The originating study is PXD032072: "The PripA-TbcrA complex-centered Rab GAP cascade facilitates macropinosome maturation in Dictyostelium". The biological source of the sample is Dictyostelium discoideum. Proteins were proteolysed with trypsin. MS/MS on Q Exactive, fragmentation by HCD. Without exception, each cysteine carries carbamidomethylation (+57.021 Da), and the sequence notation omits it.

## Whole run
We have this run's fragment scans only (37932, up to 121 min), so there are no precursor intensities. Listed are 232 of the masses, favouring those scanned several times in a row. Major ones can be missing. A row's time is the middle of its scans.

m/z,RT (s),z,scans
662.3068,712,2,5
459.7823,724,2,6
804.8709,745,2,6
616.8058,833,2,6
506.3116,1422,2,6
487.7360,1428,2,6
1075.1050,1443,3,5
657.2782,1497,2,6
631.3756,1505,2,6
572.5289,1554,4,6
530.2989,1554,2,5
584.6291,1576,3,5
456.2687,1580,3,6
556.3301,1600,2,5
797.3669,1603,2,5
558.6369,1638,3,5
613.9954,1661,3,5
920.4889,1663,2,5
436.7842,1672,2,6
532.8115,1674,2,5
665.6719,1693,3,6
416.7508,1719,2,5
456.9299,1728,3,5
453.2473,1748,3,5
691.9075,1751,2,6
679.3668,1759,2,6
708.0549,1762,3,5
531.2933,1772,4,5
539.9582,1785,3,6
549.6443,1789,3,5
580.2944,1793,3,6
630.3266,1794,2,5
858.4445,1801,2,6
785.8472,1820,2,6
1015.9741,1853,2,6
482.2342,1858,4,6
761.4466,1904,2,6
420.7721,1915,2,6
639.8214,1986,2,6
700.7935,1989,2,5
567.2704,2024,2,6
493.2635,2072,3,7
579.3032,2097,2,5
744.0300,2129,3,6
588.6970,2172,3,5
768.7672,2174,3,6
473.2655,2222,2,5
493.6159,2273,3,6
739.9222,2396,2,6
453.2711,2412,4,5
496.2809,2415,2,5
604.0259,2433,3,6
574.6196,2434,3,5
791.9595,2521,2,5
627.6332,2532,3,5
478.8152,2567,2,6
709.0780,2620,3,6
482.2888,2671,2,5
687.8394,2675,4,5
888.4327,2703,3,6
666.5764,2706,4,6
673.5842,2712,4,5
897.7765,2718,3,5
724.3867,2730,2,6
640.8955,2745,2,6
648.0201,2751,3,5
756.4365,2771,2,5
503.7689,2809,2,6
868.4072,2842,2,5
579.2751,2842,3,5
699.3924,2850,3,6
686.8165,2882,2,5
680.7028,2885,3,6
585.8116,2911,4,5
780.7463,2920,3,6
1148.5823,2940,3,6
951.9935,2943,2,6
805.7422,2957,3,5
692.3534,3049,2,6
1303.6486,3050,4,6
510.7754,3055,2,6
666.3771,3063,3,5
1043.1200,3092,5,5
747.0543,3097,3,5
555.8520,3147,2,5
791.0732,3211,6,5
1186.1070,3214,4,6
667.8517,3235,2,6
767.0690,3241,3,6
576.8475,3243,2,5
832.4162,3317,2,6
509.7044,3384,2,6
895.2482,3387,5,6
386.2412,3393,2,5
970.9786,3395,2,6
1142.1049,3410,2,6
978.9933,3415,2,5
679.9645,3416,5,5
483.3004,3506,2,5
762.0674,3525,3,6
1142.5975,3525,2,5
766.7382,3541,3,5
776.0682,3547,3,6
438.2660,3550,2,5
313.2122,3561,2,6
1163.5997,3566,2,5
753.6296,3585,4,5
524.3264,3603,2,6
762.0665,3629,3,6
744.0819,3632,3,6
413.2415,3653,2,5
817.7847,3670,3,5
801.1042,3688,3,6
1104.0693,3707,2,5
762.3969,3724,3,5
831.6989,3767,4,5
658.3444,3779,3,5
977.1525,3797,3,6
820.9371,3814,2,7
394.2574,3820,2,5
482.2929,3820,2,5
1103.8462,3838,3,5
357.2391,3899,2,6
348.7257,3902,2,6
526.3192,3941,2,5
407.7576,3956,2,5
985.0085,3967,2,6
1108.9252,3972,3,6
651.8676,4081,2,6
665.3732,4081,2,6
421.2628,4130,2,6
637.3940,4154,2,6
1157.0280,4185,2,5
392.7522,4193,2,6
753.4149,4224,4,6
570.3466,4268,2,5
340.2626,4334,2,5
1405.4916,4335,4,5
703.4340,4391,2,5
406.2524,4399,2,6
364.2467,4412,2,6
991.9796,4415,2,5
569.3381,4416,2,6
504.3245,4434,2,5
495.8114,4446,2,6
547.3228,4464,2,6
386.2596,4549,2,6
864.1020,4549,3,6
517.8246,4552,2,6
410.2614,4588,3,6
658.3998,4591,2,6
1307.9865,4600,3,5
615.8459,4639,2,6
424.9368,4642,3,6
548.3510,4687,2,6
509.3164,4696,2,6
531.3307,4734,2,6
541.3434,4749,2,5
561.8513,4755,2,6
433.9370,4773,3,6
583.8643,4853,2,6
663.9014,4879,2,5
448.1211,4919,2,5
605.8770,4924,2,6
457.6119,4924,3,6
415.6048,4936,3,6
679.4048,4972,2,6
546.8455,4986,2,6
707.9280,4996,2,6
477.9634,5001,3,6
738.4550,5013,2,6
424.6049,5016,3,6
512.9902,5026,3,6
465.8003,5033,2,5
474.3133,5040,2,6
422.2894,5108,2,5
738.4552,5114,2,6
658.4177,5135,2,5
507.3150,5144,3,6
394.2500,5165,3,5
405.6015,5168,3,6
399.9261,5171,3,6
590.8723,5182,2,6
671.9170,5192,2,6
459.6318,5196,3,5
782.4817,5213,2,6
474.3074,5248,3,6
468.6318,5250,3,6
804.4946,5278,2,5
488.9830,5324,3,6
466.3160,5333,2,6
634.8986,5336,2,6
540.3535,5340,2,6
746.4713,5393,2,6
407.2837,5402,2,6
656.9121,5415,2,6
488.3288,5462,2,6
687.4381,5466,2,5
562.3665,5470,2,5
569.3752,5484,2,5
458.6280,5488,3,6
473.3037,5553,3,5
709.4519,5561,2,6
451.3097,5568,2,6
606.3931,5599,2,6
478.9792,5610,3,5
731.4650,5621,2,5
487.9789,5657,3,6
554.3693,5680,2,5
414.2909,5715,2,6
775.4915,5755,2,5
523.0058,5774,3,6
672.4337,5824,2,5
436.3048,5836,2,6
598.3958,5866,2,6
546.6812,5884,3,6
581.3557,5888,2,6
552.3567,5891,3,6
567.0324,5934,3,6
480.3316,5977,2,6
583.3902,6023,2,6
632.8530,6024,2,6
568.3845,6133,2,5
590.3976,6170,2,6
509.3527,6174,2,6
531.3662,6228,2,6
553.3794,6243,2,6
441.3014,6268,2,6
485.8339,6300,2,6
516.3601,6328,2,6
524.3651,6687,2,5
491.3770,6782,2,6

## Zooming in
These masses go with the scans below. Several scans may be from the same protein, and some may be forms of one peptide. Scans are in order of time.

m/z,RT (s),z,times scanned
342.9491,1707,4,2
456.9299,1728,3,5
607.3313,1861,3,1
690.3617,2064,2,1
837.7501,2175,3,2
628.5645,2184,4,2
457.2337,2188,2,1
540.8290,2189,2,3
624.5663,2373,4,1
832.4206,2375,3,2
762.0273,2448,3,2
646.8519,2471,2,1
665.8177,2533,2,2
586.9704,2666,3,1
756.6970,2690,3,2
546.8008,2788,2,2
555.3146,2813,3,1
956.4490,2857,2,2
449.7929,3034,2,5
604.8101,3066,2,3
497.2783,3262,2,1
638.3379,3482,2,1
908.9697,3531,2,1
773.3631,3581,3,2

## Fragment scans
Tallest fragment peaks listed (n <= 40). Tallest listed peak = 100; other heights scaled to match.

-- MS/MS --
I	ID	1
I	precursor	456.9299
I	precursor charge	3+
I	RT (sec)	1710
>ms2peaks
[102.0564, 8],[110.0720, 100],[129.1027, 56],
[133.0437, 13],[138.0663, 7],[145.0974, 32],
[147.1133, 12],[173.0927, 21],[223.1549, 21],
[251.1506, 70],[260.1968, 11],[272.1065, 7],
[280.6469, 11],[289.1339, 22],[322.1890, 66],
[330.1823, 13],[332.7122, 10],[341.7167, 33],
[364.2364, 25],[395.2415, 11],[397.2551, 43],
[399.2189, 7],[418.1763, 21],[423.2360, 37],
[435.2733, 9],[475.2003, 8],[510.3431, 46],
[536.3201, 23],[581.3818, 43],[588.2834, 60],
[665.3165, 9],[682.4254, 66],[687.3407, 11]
Shortlist:
  CKELGVTALHIK, 99%
From: Small ribosomal subunit protein uS11 (rps14, Q54EG3)
Fragment ions: immonium E at 102.0564, immonium H at 110.0720, y1-H2O at 129.1027, a1 at 133.0437, int(TA-CO) at 145.0974, y1 at 147.1133, int(TA) at 173.0927, int(LH-CO) at 223.1549, int(LH) at 251.1506, y2 at 260.1968, b2-NH3 at 272.1065, b2 at 289.1339, int(ALH) at 322.1890, y6-H2O++ at 332.7122, y6++ at 341.7167, int(LHI) at 364.2364, y3 at 397.2551, b3 at 418.1763, int(TALH) at 423.2360, int(ALHI) at 435.2733, y4 at 510.3431, y5 at 581.3818, b5 at 588.2834, y6 at 682.4254

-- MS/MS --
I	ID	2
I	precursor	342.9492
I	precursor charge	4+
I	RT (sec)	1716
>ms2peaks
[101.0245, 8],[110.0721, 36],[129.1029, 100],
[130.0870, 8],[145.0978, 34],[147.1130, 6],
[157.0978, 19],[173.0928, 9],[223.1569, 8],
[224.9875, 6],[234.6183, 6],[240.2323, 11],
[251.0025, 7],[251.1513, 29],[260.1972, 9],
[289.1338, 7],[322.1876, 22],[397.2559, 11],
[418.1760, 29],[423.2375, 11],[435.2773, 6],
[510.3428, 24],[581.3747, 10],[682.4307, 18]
The same neutral mass as scan 1, in a different charge state and at about the same time. Shared peaks include that scan's b2, b3, y1, y2, y3, y4, y5 and y6.
Shortlist:
  CKELGVTALHIK, 99%
From: Small ribosomal subunit protein uS11 (rps14, Q54EG3)
Fragment ions: immonium H at 110.0721, y1-H2O at 129.1029, y1-NH3 at 130.0870, y1 at 147.1130, y2 at 260.1972, b2 at 289.1338, int(ALH) at 322.1876, y3 at 397.2559, b3 at 418.1760, int(TALH) at 423.2375, y4 at 510.3428, y5 at 581.3747, y6 at 682.4307

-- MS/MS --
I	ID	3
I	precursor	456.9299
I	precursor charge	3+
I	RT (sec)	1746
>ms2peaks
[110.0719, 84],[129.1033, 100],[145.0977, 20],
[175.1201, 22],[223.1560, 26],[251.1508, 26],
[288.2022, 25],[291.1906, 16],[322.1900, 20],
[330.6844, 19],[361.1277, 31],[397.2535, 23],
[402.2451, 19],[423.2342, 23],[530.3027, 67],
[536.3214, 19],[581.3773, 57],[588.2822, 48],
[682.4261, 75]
Same precursor as scan 1. The peaks in common include scan 1's b5, y3, y5 and y6.
Shortlist:
  CKELGVTALHIK, 90%
From: Small ribosomal subunit protein uS11 (rps14, Q54EG3)
Fragment ions: immonium H at 110.0719, y1-H2O at 129.1033, int(LH-CO) at 223.1560, int(LH) at 251.1508, y5++ at 291.1906, int(ALH) at 322.1900, y3 at 397.2535, int(TALH) at 423.2342, y5 at 581.3773, b5 at 588.2822, y6 at 682.4261

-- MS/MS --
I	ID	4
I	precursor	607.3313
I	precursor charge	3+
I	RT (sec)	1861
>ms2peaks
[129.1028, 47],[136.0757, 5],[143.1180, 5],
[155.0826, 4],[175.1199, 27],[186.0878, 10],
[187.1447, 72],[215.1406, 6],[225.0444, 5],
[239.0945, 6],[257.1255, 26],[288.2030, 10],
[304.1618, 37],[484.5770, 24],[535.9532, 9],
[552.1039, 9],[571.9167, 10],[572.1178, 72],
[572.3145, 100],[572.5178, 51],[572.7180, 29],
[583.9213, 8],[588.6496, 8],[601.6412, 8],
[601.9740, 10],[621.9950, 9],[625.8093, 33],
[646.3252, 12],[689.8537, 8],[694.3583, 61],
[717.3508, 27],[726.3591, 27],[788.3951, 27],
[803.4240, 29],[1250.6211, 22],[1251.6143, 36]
Shortlist:
  TLGGLKPEVHAANDEIR, 99%
From: Cystatin-A1 (cpiA, Q65YR8)
Fragment ions: y1 at 175.1199, a2 at 187.1447, b2 at 215.1406, int(AAN) at 257.1255, y2 at 288.2030, y15+++ at 535.9532, precursor-NH3+++ at 601.6412, precursor-NH3+++ isotope at 601.9740, y11++ at 625.8093, y5 at 646.3252, y12++ at 689.8537, y6 at 717.3508, y7 at 788.3951, y15++ at 803.4240, y11 at 1250.6211

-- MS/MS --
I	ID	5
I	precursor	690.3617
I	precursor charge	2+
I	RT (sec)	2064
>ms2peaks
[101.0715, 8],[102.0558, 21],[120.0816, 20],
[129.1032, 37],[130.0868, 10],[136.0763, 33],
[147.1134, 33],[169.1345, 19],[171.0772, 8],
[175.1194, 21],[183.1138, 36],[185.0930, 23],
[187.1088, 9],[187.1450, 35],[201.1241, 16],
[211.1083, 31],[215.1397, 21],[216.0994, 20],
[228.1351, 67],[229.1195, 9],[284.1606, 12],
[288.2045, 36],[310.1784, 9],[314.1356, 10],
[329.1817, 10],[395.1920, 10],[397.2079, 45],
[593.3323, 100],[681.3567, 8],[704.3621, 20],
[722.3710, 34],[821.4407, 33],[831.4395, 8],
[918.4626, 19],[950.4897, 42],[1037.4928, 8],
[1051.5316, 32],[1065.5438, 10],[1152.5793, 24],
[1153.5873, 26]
Shortlist:
  LNTTEVEPVSYK, 99%
From: Cystatin-A1 (cpiA, Q65YR8)
Fragment ions: immonium E at 102.0558, y1-H2O at 129.1032, y1-NH3 at 130.0868, immonium Y at 136.0763, y1 at 147.1134, int(VS) at 187.1088, int(EV-CO) at 201.1241, b2-NH3 at 211.1083, int(NT) at 216.0994, b2 at 228.1351, int(EV) at 229.1195, int(PVS) at 284.1606, y2 at 310.1784, b3 at 329.1817, y3 at 397.2079, y5 at 593.3323, precursor-H2O++ at 681.3567, y6-H2O at 704.3621, y6 at 722.3710, y7 at 821.4407, y8 at 950.4897, y9 at 1051.5316, y10 at 1152.5793, y10 isotope at 1153.5873

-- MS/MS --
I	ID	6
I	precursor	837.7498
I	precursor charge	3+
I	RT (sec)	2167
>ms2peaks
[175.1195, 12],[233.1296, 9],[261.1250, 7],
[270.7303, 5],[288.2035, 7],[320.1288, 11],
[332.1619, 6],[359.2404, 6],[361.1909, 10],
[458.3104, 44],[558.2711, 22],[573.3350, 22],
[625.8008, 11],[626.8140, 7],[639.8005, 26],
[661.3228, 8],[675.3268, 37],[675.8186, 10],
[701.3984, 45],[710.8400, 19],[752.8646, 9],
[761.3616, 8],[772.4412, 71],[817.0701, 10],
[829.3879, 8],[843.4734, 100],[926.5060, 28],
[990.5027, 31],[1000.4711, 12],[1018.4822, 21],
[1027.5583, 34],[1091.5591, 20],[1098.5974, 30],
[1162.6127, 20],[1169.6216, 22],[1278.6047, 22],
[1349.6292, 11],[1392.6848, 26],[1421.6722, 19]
Shortlist:
  VKTDRDESSPYAATM[+15.9949]AAQDVALR, 99%
From: Small ribosomal subunit protein uS11 (rps14, Q54EG3)
Fragment ions: y1 at 175.1195, int(PY-CO) at 233.1296, int(PY) at 261.1250, y2 at 288.2035, int(ATM[+15.9949]) at 320.1288, int(PYA) at 332.1619, y3 at 359.2404, y4 at 458.3104, b10++ at 558.2711, y5 at 573.3350, b11++ at 639.8005, b12++ at 675.3268, y6 at 701.3984, b13++ at 710.8400, b14++ at 761.3616, y7 at 772.4412, y8 at 843.4734, y9-CH4SO at 926.5060, y9 at 990.5027, b9-H2O at 1000.4711, b9 at 1018.4822, y10-CH4SO at 1027.5583, y10 at 1091.5591, y11-CH4SO at 1098.5974, b11 at 1278.6047, b12 at 1349.6292

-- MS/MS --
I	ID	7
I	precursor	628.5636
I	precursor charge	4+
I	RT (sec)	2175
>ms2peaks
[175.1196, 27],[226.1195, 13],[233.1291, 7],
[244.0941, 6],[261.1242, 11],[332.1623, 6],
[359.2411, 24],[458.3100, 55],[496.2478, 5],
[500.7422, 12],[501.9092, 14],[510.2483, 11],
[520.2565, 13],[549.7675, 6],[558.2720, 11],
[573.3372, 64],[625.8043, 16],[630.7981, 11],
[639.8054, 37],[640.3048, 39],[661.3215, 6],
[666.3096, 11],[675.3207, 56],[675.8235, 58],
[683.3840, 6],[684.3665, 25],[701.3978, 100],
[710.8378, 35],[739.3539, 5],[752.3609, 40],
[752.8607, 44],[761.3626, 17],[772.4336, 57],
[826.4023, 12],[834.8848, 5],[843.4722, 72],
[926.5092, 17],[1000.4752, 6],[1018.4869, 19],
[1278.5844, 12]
The same neutral mass as scan 6, at another charge and at about the same time. The peaks in common include scan 6's b14++, y1, y3, y4, y5, y6, y7 and y8.
Shortlist:
  VKTDRDESSPYAATM[+15.9949]AAQDVALR, 99%
From: Small ribosomal subunit protein uS11 (rps14, Q54EG3)
Fragment ions: y1 at 175.1196, int(PY-CO) at 233.1291, int(QD) at 244.0941, int(PY) at 261.1242, int(PYA) at 332.1623, y3 at 359.2411, y4 at 458.3100, b9-H2O++ at 500.7422, b10++ at 558.2720, y5 at 573.3372, b11-H2O++ at 630.7981, b11++ at 639.8054, b11++ isotope at 640.3048, b12-H2O++ at 666.3096, b12++ at 675.3207, b12++ isotope at 675.8235, y6-H2O at 683.3840, y6-NH3 at 684.3665, y6 at 701.3978, b13++ at 710.8378, b14-H2O++ at 752.3609, b14-NH3++ at 752.8607, b14++ at 761.3626, y7 at 772.4336, b7-H2O at 826.4023, b15++ at 834.8848, y8 at 843.4722, y9-CH4SO at 926.5092, b9-H2O at 1000.4752, b9 at 1018.4869, b11 at 1278.5844

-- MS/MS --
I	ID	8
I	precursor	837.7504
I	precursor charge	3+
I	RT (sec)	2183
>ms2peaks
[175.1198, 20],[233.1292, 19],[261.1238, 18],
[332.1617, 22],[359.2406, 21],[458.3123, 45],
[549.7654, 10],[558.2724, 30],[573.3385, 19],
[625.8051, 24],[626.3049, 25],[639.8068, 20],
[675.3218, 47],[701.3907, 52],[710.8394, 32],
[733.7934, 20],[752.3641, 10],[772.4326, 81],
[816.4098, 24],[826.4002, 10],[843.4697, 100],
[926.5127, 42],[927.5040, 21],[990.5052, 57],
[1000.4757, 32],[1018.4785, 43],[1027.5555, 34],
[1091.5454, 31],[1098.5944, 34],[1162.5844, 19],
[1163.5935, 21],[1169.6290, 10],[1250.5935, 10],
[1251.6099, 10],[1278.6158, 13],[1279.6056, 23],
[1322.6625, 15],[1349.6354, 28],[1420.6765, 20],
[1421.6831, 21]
Same precursor as scan 6 and at about the same time. Shared peaks include scan 6's y3, y4, y5, y6, y7, y8, y9 and y10.
Shortlist:
  VKTDRDESSPYAATM[+15.9949]AAQDVALR, 99%
From: Small ribosomal subunit protein uS11 (rps14, Q54EG3)
Fragment ions: y1 at 175.1198, int(PY-CO) at 233.1292, int(PY) at 261.1238, int(PYA) at 332.1617, y3 at 359.2406, y4 at 458.3123, b10-NH3++ at 549.7654, b10++ at 558.2724, y5 at 573.3385, b11++ at 639.8068, b12++ at 675.3218, y6 at 701.3907, b13++ at 710.8394, b14-H2O++ at 752.3641, y7 at 772.4326, precursor-CH4SO+++ at 816.4098, b7-H2O at 826.4002, y8 at 843.4697, y9-CH4SO at 926.5127, y9 at 990.5052, b9-H2O at 1000.4757, b9 at 1018.4785, y10-CH4SO at 1027.5555, y10 at 1091.5454, y11-CH4SO at 1098.5944, y11 at 1162.5844, y11 isotope at 1163.5935, y12-CH4SO at 1169.6290, b11 at 1278.6158, b12 at 1349.6354, b13 at 1420.6765, b13 isotope at 1421.6831

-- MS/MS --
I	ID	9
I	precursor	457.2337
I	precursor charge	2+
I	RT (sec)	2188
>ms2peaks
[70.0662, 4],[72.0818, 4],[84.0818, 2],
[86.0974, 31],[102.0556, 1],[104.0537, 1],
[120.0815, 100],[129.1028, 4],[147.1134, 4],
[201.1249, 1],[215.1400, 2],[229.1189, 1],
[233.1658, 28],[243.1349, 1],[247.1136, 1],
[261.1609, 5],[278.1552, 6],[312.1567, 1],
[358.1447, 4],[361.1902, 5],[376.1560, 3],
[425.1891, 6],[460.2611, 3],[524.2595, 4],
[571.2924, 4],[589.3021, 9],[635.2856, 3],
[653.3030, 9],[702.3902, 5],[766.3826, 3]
Shortlist:
  FLEVM[+15.9949]MK, 95%
From: Small ribosomal subunit protein uS8 (rps15a, P46793)
Fragment ions: immonium V at 72.0818, immonium K-NH3 at 84.0818, immonium L/I at 86.0974, immonium E at 102.0556, immonium M at 104.0537, immonium F at 120.0815, y1-H2O at 129.1028, y1 at 147.1134, int(EV-CO) at 201.1249, int(LE-CO) at 215.1400, int(EV) at 229.1189, a2 at 233.1658, int(LE) at 243.1349, int(VM[+15.9949]) at 247.1136, b2 at 261.1609, y2 at 278.1552, int(EVM[+15.9949]-H2O) at 358.1447, y3-CH4SO at 361.1902, int(EVM[+15.9949]) at 376.1560, y3 at 425.1891, y4-CH4SO at 460.2611, y4 at 524.2595, y5-CH4SO at 589.3021, y5-H2O at 635.2856, y5 at 653.3030, y6-CH4SO at 702.3902, y6 at 766.3826

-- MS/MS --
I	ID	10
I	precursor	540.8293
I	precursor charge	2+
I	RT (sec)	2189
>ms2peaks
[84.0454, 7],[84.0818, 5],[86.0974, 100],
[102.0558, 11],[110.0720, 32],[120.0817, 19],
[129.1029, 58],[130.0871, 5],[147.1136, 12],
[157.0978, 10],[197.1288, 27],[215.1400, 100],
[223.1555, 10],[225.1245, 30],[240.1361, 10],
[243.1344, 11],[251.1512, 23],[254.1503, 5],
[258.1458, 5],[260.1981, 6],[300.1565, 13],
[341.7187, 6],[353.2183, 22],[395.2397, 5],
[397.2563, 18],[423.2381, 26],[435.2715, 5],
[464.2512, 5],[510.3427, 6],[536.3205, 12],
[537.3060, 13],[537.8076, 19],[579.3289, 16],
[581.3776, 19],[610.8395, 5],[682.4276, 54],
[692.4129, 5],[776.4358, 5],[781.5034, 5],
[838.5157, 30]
Compared with scan 2, the neutral mass is about 288.12 Da lighter. Shared peaks include scan 2's y1, y2, y3, y4, y5 and y6.
Shortlist:
  ELGVTALHIK, 99%
From: Small ribosomal subunit protein uS11 (rps14, Q54EG3)
Fragment ions: immonium E-H2O at 84.0454, immonium K-NH3 at 84.0818, immonium L/I at 86.0974, a1 at 102.0558, immonium H at 110.0720, y1-H2O at 129.1029, y1-NH3 at 130.0871, y1 at 147.1136, int(GV) at 157.0978, a2 at 215.1400, int(LH-CO) at 223.1555, b2-H2O at 225.1245, int(GVT-H2O) at 240.1361, b2 at 243.1344, int(LH) at 251.1512, int(GVT) at 258.1458, y2 at 260.1981, b3 at 300.1565, y6++ at 341.7187, y3 at 397.2563, int(TALH) at 423.2381, int(ALHI) at 435.2715, y4 at 510.3427, y5 at 581.3776, y6 at 682.4276, y7 at 781.5034, y8 at 838.5157

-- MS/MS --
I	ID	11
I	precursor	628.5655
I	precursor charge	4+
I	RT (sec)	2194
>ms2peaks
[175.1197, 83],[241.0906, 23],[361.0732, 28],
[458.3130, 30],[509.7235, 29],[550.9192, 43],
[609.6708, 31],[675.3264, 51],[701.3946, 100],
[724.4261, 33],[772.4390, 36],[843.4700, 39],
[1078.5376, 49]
The same neutral mass as scan 8, at another charge and at about the same time. Recurring here: scan 8's b12++, y1, y4, y6, y7 and y8.
Shortlist:
  VKTDRDESSPYAATM[+15.9949]AAQDVALR, 90%
From: Small ribosomal subunit protein uS11 (rps14, Q54EG3)
Fragment ions: y1 at 175.1197, y4 at 458.3130, b12++ at 675.3264, y6 at 701.3946, y7 at 772.4390, y8 at 843.4700

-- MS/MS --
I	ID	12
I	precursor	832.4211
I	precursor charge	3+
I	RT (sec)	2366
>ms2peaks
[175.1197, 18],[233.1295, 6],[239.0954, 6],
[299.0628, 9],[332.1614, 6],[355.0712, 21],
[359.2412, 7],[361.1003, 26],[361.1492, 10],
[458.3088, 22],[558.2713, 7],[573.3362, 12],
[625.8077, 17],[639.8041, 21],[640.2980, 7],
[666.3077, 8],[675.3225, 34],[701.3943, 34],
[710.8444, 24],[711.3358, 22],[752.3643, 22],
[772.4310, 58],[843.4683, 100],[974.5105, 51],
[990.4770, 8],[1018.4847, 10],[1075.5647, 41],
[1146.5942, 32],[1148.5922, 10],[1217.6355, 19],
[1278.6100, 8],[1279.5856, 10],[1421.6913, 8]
Compared with scan 7, this peptide measures about 15.98 Da lighter. The peaks in common include scan 7's b13++, y1, y3, y4, y5, y6, y7 and y8.
Shortlist:
  VKTDRDESSPYAATMAAQDVALR, 99%
From: Small ribosomal subunit protein uS11 (rps14, Q54EG3)
Fragment ions: y1 at 175.1197, int(PYA) at 332.1614, y3 at 359.2412, y4 at 458.3088, b10++ at 558.2713, y5 at 573.3362, b11++ at 639.8041, b12++ at 675.3225, y6 at 701.3943, b13++ at 710.8444, b14-H2O++ at 752.3643, y7 at 772.4310, y8 at 843.4683, y9 at 974.5105, b9 at 1018.4847, y10 at 1075.5647, y11 at 1146.5942, y12 at 1217.6355, b11 at 1278.6100

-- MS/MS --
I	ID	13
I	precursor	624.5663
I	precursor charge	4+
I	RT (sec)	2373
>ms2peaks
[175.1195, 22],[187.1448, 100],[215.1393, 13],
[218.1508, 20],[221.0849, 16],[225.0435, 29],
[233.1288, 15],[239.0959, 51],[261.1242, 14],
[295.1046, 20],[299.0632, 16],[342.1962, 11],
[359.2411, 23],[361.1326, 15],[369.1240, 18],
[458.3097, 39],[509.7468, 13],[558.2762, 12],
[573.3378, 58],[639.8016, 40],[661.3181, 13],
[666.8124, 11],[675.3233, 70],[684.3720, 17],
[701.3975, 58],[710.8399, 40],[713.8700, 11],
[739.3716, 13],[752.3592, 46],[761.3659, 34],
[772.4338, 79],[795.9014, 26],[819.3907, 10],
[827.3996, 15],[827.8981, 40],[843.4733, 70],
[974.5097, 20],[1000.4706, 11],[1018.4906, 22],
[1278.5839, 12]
Same neutral mass as scan 12, in a different charge state and at about the same time. Shared peaks include that scan's y1, y3, y4, y5, y6, y7, y8 and y9.
Shortlist:
  VKTDRDESSPYAATMAAQDVALR, 99%
From: Small ribosomal subunit protein uS11 (rps14, Q54EG3)
Fragment ions: y1 at 175.1195, int(PY-CO) at 233.1288, int(PY) at 261.1242, y6-H2O++ at 342.1962, y3 at 359.2411, y4 at 458.3097, b9++ at 509.7468, b10++ at 558.2762, y5 at 573.3378, b11++ at 639.8016, b12-NH3++ at 666.8124, b12++ at 675.3233, y6-NH3 at 684.3720, y6 at 701.3975, b13++ at 710.8399, y14++ at 739.3716, b14-H2O++ at 752.3592, b14++ at 761.3659, y7 at 772.4338, b7-NH3 at 827.3996, y8 at 843.4733, y9 at 974.5097, b9-H2O at 1000.4706, b9 at 1018.4906

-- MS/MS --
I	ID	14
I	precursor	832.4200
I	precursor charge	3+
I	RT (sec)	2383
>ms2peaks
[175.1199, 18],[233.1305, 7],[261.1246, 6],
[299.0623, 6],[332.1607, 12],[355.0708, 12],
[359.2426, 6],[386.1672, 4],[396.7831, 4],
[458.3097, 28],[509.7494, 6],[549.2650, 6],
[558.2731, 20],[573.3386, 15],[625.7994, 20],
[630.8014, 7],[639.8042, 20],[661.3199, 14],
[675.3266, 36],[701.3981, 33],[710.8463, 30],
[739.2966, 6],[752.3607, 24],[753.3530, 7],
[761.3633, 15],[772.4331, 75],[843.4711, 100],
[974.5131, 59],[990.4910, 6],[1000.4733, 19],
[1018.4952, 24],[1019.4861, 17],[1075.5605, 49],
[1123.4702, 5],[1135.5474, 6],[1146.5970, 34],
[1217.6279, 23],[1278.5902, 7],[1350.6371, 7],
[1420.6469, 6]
The same neutral mass as scan 13, at another charge and at about the same time. Recurring here: scan 13's y1, y3, y4, y5, y6, y7, y8 and y9.
Shortlist:
  VKTDRDESSPYAATMAAQDVALR, 99%
From: Small ribosomal subunit protein uS11 (rps14, Q54EG3)
Fragment ions: y1 at 175.1199, int(PY-CO) at 233.1305, int(PY) at 261.1246, int(PYA) at 332.1607, y3 at 359.2426, int(AAQD) at 386.1672, y4 at 458.3097, b9++ at 509.7494, b10-H2O++ at 549.2650, b10++ at 558.2731, y5 at 573.3386, b11-H2O++ at 630.8014, b11++ at 639.8042, b12++ at 675.3266, y6 at 701.3981, b13++ at 710.8463, b14-H2O++ at 752.3607, b14++ at 761.3633, y7 at 772.4331, y8 at 843.4711, y9 at 974.5131, a9 at 990.4910, b9-H2O at 1000.4733, b9 at 1018.4952, y10 at 1075.5605, y11 at 1146.5970, y12 at 1217.6279, b11 at 1278.5902

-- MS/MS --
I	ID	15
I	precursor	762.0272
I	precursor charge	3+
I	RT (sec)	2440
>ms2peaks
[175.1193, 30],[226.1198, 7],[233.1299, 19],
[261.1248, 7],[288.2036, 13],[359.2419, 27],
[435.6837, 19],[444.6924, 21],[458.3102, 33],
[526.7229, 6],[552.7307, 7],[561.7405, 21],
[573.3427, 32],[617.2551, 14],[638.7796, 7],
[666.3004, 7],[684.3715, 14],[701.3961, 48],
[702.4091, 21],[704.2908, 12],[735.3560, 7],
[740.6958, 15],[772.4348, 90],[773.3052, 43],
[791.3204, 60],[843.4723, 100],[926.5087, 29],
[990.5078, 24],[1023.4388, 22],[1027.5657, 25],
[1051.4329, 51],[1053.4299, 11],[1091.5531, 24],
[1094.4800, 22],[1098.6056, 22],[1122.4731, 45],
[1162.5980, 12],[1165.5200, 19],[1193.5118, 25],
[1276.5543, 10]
Against scan 7, the neutral mass is about 227.17 Da lighter. The peaks in common include scan 7's y1, y3, y4, y5, y6, y7 and y8. Shifted by that mass, divided by the ion's charge: scan 7's b9 to 791.3204 (b7 here), b10++ to 444.6924 (b8++ here), b11 to 1051.4329 (b9 here), b12++ to 561.7405 (b10++ here).
Shortlist:
  TDRDESSPYAATM[+15.9949]AAQDVALR, 99%
From: Small ribosomal subunit protein uS11 (rps14, Q54EG3)
Fragment ions: y1 at 175.1193, int(PY-CO) at 233.1299, int(PY) at 261.1248, y2 at 288.2036, y3 at 359.2419, b8-H2O++ at 435.6837, b8++ at 444.6924, y4 at 458.3102, b10-H2O++ at 552.7307, b10++ at 561.7405, y5 at 573.3427, b5 at 617.2551, b12-H2O++ at 638.7796, y6-NH3 at 684.3715, y6 at 701.3961, b6 at 704.2908, precursor-CH4SO+++ at 740.6958, y7 at 772.4348, b7-H2O at 773.3052, b7 at 791.3204, y8 at 843.4723, y9-CH4SO at 926.5087, y9 at 990.5078, a9 at 1023.4388, b9 at 1051.4329, y10 at 1091.5531, a10 at 1094.4800, b10 at 1122.4731, y11 at 1162.5980, a11 at 1165.5200, b11 at 1193.5118, b12-H2O at 1276.5543

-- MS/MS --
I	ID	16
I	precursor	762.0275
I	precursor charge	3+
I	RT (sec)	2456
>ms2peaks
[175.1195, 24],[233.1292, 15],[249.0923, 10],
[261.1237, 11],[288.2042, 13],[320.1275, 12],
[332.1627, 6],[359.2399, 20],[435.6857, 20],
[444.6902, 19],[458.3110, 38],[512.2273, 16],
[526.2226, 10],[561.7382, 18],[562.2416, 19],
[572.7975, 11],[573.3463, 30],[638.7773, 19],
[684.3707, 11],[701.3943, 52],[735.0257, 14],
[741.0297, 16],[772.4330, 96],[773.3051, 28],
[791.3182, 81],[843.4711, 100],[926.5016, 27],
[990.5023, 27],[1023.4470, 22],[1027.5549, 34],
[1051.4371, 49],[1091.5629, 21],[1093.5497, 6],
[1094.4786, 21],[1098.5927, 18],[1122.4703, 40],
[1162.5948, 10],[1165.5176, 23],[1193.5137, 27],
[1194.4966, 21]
The same precursor as scan 15 and at about the same time. The peaks in common include that scan's y3, y4, y6, y7, y8, y9, y10 and y11.
Shortlist:
  TDRDESSPYAATM[+15.9949]AAQDVALR, 99%
From: Small ribosomal subunit protein uS11 (rps14, Q54EG3)
Fragment ions: y1 at 175.1195, int(PY-CO) at 233.1292, int(TM[+15.9949]) at 249.0923, int(PY) at 261.1237, y2 at 288.2042, int(ATM[+15.9949]) at 320.1275, int(PYA) at 332.1627, y3 at 359.2399, b8-H2O++ at 435.6857, b8++ at 444.6902, y4 at 458.3110, b9++ at 526.2226, b10++ at 561.7382, b10++ isotope at 562.2416, y11-H2O++ at 572.7975, b12-H2O++ at 638.7773, y6-NH3 at 684.3707, y6 at 701.3943, y7 at 772.4330, b7-H2O at 773.3051, b7 at 791.3182, y8 at 843.4711, y9 at 990.5023, a9 at 1023.4470, y10-CH4SO at 1027.5549, b9 at 1051.4371, y10 at 1091.5629, a10 at 1094.4786, y11-CH4SO at 1098.5927, b10 at 1122.4703, y11 at 1162.5948, a11 at 1165.5176, b11 at 1193.5137

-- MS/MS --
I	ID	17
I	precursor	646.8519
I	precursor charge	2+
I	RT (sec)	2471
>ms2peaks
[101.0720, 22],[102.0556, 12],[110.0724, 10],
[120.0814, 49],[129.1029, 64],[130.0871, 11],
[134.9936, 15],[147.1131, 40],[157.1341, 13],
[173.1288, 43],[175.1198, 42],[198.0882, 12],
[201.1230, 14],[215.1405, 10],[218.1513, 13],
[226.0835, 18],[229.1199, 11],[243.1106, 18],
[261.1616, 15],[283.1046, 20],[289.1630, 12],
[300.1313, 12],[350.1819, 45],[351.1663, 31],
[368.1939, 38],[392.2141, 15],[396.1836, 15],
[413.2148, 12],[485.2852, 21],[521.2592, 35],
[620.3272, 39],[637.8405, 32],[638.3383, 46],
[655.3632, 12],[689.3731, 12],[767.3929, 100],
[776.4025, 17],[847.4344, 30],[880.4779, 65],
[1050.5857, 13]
Shortlist:
  QNGLIFVESSAK, 99%
From: Ras-related protein Rab-14 (rab14, P36410)
Fragment ions: a1 at 101.0720, immonium E at 102.0556, immonium F at 120.0814, y1-H2O at 129.1029, y1-NH3 at 130.0871, y1 at 147.1131, y2-NH3 at 201.1230, y2 at 218.1513, b2-NH3 at 226.0835, int(VE) at 229.1199, b2 at 243.1106, int(IF) at 261.1616, b3-NH3 at 283.1046, b3 at 300.1313, y4 at 392.2141, b4-NH3 at 396.1836, b4 at 413.2148, y5 at 521.2592, y6 at 620.3272, precursor-H2O++ at 637.8405, precursor-NH3++ at 638.3383, b6-H2O at 655.3632, y7 at 767.3929, y8 at 880.4779, y10 at 1050.5857

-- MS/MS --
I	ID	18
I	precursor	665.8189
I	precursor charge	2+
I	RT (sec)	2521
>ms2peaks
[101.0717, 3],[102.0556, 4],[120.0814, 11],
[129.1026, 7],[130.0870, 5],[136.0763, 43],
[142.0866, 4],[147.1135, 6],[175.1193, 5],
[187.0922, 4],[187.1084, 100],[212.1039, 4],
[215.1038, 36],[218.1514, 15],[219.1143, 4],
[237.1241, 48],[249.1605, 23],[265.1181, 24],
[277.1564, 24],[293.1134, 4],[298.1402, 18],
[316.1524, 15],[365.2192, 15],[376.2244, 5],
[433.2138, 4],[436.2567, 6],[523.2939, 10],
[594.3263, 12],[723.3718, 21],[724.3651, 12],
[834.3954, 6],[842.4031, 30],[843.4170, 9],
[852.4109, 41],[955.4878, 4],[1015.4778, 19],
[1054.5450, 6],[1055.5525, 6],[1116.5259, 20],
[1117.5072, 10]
Shortlist:
  DVTYEEASAFAK, 99%
From: Ras-related protein Rab-14 (rab14, P36410)
Fragment ions: immonium E at 102.0556, immonium F at 120.0814, y1-H2O at 129.1026, y1-NH3 at 130.0870, immonium Y at 136.0763, y1 at 147.1135, a2 at 187.1084, b2 at 215.1038, y2 at 218.1514, int(AF) at 219.1143, int(TY-CO) at 237.1241, int(TY) at 265.1181, int(YE) at 293.1134, b3-H2O at 298.1402, b3 at 316.1524, y3 at 365.2192, y4 at 436.2567, y5 at 523.2939, y6 at 594.3263, y7 at 723.3718, y8-H2O at 834.3954, y8 at 852.4109, y9 at 1015.4778, y10 at 1116.5259

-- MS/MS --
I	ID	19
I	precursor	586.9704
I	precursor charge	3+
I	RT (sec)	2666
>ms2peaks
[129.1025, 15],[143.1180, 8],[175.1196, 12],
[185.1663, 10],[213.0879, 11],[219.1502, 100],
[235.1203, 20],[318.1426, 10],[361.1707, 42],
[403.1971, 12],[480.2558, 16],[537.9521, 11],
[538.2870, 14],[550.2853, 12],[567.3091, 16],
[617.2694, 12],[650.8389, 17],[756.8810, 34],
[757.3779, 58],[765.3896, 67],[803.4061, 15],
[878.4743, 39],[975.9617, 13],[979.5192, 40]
Shortlist:
  FVPDSPHTIGVEFGTR, 90%
From: Ras-related protein Rab-14 (rab14, P36410)
Fragment ions: y1 at 175.1196, int(PD) at 213.0879, a2 at 219.1502, int(PH) at 235.1203, y4 at 480.2558, y10-NH3++ at 550.2853, y12++ at 650.8389, y14++ at 756.8810, y14++ isotope at 757.3779, y7 at 765.3896, y8 at 878.4743, y9 at 979.5192

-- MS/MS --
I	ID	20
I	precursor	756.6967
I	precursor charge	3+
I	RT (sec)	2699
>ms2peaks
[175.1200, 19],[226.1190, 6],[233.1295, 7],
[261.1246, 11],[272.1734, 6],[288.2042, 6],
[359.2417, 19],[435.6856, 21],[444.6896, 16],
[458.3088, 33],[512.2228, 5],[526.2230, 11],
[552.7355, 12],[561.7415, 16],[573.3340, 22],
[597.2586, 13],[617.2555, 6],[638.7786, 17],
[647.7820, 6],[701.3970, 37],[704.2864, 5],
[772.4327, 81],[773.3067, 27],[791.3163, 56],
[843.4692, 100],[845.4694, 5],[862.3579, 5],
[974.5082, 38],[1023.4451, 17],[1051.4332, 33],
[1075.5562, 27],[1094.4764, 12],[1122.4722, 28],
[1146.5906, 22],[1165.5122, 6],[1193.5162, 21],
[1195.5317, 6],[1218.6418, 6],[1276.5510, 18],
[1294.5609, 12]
Against scan 15, the neutral mass is about 15.99 Da lighter. Shared peaks include scan 15's y1, y2, y3, y4, y5, y6, y7 and y8. Shifted by that mass: that scan's y9 to 974.5082, y10 to 1075.5562, y11 to 1146.5906.
Shortlist:
  TDRDESSPYAATMAAQDVALR, 99%
From: Small ribosomal subunit protein uS11 (rps14, Q54EG3)
Fragment ions: y1 at 175.1200, int(PY-CO) at 233.1295, int(PY) at 261.1246, y2 at 288.2042, y3 at 359.2417, b8-H2O++ at 435.6856, b8++ at 444.6896, y4 at 458.3088, b9++ at 526.2230, b10-H2O++ at 552.7355, b10++ at 561.7415, y5 at 573.3340, b11++ at 597.2586, b5 at 617.2555, b12-H2O++ at 638.7786, b12++ at 647.7820, y6 at 701.3970, b6 at 704.2864, y7 at 772.4327, b7-H2O at 773.3067, b7 at 791.3163, y8 at 843.4692, y9 at 974.5082, a9 at 1023.4451, b9 at 1051.4332, y10 at 1075.5562, a10 at 1094.4764, b10 at 1122.4722, y11 at 1146.5906, a11 at 1165.5122, b11 at 1193.5162, b12-H2O at 1276.5510, b12 at 1294.5609

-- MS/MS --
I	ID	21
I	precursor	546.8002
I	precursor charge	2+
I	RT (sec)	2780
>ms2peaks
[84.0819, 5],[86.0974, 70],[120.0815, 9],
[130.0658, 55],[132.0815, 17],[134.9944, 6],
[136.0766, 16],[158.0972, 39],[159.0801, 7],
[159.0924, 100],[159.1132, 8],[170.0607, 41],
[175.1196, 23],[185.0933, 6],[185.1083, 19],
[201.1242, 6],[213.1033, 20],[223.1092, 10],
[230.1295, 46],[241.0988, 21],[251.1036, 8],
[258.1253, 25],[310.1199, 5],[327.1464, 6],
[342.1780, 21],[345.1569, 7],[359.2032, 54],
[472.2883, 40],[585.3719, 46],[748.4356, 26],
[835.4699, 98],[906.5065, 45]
Shortlist:
  WASYLLPSR, 99%
From: Small ribosomal subunit protein uS8 (rps15a, P46793)
Fragment ions: immonium L/I at 86.0974, immonium Y at 136.0766, immonium W at 159.0924, y1 at 175.1196, int(PS) at 185.0933, int(SY-CO) at 223.1092, a2 at 230.1295, int(SY) at 251.1036, b2 at 258.1253, b3-H2O at 327.1464, y3-NH3 at 342.1780, b3 at 345.1569, y3 at 359.2032, y4 at 472.2883, y5 at 585.3719, y6 at 748.4356, y7 at 835.4699, y8 at 906.5065

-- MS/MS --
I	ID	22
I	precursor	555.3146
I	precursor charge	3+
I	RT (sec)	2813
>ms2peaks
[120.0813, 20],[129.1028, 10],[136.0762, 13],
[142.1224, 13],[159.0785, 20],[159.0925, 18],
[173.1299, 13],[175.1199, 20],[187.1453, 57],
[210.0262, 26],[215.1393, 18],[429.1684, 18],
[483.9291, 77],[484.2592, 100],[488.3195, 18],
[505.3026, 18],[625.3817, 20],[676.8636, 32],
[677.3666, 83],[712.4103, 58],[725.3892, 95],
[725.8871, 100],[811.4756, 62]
Shortlist:
  LTPPDSEIVSHLTVR, 90%
From: Calcium-dependent cell adhesion molecule 1 (cadA, P54657)
Fragment ions: y1 at 175.1199, a2 at 187.1453, b2 at 215.1393, y13+++ at 483.9291, y13+++ isotope at 484.2592, y4 at 488.3195, y5 at 625.3817, y12++ at 676.8636, y6 at 712.4103, y13++ at 725.3892, y13++ isotope at 725.8871, y7 at 811.4756

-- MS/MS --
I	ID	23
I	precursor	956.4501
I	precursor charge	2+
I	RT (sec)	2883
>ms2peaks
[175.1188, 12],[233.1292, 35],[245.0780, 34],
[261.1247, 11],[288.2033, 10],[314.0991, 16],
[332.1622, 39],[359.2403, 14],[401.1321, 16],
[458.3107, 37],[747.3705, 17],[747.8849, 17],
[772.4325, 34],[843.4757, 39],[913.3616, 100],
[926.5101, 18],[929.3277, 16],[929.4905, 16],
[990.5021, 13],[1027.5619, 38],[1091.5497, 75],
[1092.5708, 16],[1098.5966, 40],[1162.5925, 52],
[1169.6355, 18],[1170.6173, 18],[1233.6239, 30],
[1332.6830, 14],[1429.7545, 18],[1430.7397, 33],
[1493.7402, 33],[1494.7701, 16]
Against scan 15, the neutral mass is about 372.17 Da lighter. Shared peaks include that scan's y2, y3, y4, y7, y8, y9, y10 and y11. Shifted by that mass: scan 15's b5 to 245.0780 (b2 here).
Shortlist:
  DESSPYAATM[+15.9949]AAQDVALR, 99%
From: Small ribosomal subunit protein uS11 (rps14, Q54EG3)
Fragment ions: y1 at 175.1188, int(PY-CO) at 233.1292, b2 at 245.0780, int(PY) at 261.1247, y2 at 288.2033, b3-H2O at 314.0991, int(PYA) at 332.1622, y3 at 359.2403, b4-H2O at 401.1321, y4 at 458.3107, y14++ at 747.3705, y7 at 772.4325, y8 at 843.4757, y9-CH4SO at 926.5101, y9 at 990.5021, y10 at 1091.5497, y11-CH4SO at 1098.5966, y11 at 1162.5925, y12-CH4SO at 1169.6355, y12 at 1233.6239, y13-CH4SO at 1332.6830, y14 at 1493.7402

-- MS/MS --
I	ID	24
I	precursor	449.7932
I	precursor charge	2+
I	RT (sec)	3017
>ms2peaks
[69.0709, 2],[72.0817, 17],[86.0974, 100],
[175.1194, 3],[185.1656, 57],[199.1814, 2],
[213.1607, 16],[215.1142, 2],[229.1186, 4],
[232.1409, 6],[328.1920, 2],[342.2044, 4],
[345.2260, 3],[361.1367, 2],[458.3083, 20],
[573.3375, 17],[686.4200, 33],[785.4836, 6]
Shortlist:
  IVIDLIGR, 99%
From: Small ribosomal subunit protein uS8 (rps15a, P46793)
Fragment ions: immonium V at 72.0817, immonium L/I at 86.0974, y1 at 175.1194, a2 at 185.1656, b2 at 213.1607, y2-NH3 at 215.1142, int(ID) at 229.1186, y2 at 232.1409, int(IDL) at 342.2044, y3 at 345.2260, y4 at 458.3083, y5 at 573.3375, y6 at 686.4200, y7 at 785.4836

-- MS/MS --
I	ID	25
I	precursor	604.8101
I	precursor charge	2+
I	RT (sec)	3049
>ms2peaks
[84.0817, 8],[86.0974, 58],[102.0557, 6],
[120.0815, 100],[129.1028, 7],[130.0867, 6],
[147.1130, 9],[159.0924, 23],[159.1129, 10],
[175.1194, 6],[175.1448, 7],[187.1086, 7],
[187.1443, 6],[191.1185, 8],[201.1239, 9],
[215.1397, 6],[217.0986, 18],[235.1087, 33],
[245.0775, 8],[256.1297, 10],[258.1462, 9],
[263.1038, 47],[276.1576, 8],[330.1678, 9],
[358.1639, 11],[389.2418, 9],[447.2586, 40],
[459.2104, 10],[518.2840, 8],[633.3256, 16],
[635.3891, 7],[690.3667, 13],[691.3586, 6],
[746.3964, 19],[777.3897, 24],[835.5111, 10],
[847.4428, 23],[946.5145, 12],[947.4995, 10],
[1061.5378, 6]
Shortlist:
  FDVTLDEIEK, 99%
From: Small ribosomal subunit protein uS8 (rps15a, P46793)
Fragment ions: immonium K-NH3 at 84.0817, immonium L/I at 86.0974, immonium E at 102.0557, immonium F at 120.0815, y1-H2O at 129.1028, y1-NH3 at 130.0867, y1 at 147.1130, int(TL-CO) at 187.1443, int(VT) at 201.1239, int(TL) at 215.1397, a2 at 235.1087, int(DE) at 245.0775, y2-H2O at 258.1462, b2 at 263.1038, y2 at 276.1576, int(TLD) at 330.1678, int(LDE) at 358.1639, y3 at 389.2418, int(TLDE) at 459.2104, y4 at 518.2840, y6 at 746.3964, y7 at 847.4428, y8 at 946.5145, y9 at 1061.5378

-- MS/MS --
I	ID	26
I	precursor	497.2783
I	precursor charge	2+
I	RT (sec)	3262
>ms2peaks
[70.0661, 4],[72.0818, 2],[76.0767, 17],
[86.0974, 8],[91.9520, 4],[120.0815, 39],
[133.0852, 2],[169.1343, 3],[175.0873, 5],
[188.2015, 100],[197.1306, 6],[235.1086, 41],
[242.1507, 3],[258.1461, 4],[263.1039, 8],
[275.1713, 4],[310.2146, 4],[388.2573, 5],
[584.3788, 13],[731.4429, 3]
Shortlist:
  DFFPVLQK, 98%
From: PXMP2/4 family protein 1 (DDB_G0277335, Q54ZX5)
Fragment ions: immonium P at 70.0661, immonium V at 72.0818, immonium L/I at 86.0974, immonium F at 120.0815, int(PV-CO) at 169.1343, int(PV) at 197.1306, a2 at 235.1086, int(LQ) at 242.1507, y2-NH3 at 258.1461, b2 at 263.1039, y2 at 275.1713, int(PVL) at 310.2146, y3 at 388.2573, y5 at 584.3788, y6 at 731.4429

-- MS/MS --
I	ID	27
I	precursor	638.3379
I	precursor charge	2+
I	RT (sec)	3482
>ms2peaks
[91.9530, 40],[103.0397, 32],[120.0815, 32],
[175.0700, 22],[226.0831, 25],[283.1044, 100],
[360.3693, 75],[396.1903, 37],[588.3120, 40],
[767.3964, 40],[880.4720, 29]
Compared with scan 17, the neutral mass is about 17.03 Da lighter. The peaks in common include that scan's y7. Shifted by that mass: scan 17's b2 to 226.0831, b3 to 283.1044, b4 to 396.1903.
Shortlist:
  [-17.0265]-QNGLIFVESSAK, 90%
From: Ras-related protein Rab-14 (rab14, P36410)
Fragment ions: immonium F at 120.0815, int(SS) at 175.0700, b2 at 226.0831, b3 at 283.1044, b4 at 396.1903, y7 at 767.3964

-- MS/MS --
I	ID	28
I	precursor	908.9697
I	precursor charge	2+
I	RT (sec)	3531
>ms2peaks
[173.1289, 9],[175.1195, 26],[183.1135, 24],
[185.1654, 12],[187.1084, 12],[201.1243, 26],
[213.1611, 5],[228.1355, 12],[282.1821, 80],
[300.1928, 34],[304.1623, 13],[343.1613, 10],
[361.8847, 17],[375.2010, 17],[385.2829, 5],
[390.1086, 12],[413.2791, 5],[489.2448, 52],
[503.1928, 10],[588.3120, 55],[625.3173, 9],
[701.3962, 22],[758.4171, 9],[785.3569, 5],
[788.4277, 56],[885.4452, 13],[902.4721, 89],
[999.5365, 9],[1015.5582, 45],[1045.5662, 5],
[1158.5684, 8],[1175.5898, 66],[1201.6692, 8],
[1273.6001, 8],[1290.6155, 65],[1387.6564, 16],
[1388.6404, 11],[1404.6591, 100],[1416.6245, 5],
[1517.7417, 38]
Shortlist:
  ISVLNDCLNSIVNAER, 99%
From: Small ribosomal subunit protein uS8 (rps15a, P46793)
Fragment ions: a2 at 173.1289, y1 at 175.1195, b2-H2O at 183.1135, int(VL-CO) at 185.1654, int(SV) at 187.1084, b2 at 201.1243, int(VL) at 213.1611, int(LN) at 228.1355, b3-H2O at 282.1821, b3 at 300.1928, y2 at 304.1623, int(LND) at 343.1613, y3 at 375.2010, a4 at 385.2829, int(NDC) at 390.1086, b4 at 413.2791, y4 at 489.2448, int(LNDC) at 503.1928, y5 at 588.3120, b6-NH3 at 625.3173, y6 at 701.3962, b7-NH3 at 785.3569, y7 at 788.4277, y8-NH3 at 885.4452, y8 at 902.4721, y9 at 1015.5582, y10-NH3 at 1158.5684, y10 at 1175.5898, y11-NH3 at 1273.6001, y11 at 1290.6155, y12 at 1404.6591, y13 at 1517.7417

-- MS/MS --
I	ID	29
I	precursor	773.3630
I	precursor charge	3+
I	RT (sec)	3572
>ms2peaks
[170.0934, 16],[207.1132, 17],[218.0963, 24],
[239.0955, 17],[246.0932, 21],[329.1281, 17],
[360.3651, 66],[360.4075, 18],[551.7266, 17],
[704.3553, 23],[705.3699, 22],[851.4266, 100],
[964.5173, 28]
Shortlist:
  NMTVTQDDNTSFIFNLNSEK, 60%
From: Calcium-dependent cell adhesion molecule 1 (cadA, P54657), if the peptide is right
Fragment ions: a2 at 218.0963, b2 at 246.0932, b3-H2O at 329.1281, y6 at 704.3553, y7 at 851.4266, y8 at 964.5173

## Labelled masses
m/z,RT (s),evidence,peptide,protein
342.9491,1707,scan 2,CKELGVTALHIK,rps14
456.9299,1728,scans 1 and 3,CKELGVTALHIK,rps14
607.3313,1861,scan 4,TLGGLKPEVHAANDEIR,cpiA
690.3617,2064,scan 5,LNTTEVEPVSYK,cpiA
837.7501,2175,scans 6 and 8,VKTDRDESSPYAATM[+15.9949]AAQDVALR,rps14
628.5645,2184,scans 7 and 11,VKTDRDESSPYAATM[+15.9949]AAQDVALR,rps14
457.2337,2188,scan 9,FLEVM[+15.9949]MK,rps15a
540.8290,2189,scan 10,ELGVTALHIK,rps14
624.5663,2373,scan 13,VKTDRDESSPYAATMAAQDVALR,rps14
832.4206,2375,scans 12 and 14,VKTDRDESSPYAATMAAQDVALR,rps14
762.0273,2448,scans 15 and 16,TDRDESSPYAATM[+15.9949]AAQDVALR,rps14
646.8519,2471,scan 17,QNGLIFVESSAK,rab14
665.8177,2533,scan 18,DVTYEEASAFAK,rab14
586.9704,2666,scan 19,FVPDSPHTIGVEFGTR,rab14
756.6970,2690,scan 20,TDRDESSPYAATMAAQDVALR,rps14
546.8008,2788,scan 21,WASYLLPSR,rps15a
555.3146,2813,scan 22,LTPPDSEIVSHLTVR,cadA
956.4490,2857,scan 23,DESSPYAATM[+15.9949]AAQDVALR,rps14
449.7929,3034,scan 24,IVIDLIGR,rps15a
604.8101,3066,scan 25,FDVTLDEIEK,rps15a
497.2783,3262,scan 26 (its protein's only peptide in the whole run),DFFPVLQK,DDB_G0277335 (rests on one peptide)
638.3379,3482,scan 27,[-17.0265]-QNGLIFVESSAK,rab14
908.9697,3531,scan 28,ISVLNDCLNSIVNAER,rps15a
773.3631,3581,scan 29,NMTVTQDDNTSFIFNLNSEK (uncertain),"cadA, if the peptide is right"

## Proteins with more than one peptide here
- Scans 1, 2, 3, 6, 7, 8, 10, 11, 12, 13, 14, 15, 16, 20 and 23: 5 peptides of Small ribosomal subunit protein uS11 (rps14, Q54EG3). These scans cover residues 63-97 of its 152 residues.
- Scans 4 and 5: 2 peptides of Cystatin-A1 (cpiA, Q65YR8). These scans cover residues 2-18 and 32-43 of its 94 residues.
- Scans 9, 21, 24, 25 and 28: 5 peptides of Small ribosomal subunit protein uS8 (rps15a, P46793). These scans cover residues 4-19, 37-43, 61-68 and 79-97 of its 130 residues.
- Scans 17, 18, 19 and 27: 3 peptides of Ras-related protein Rab-14 (rab14, P36410). These scans cover residues 33-48 and 130-153 of its 206 residues.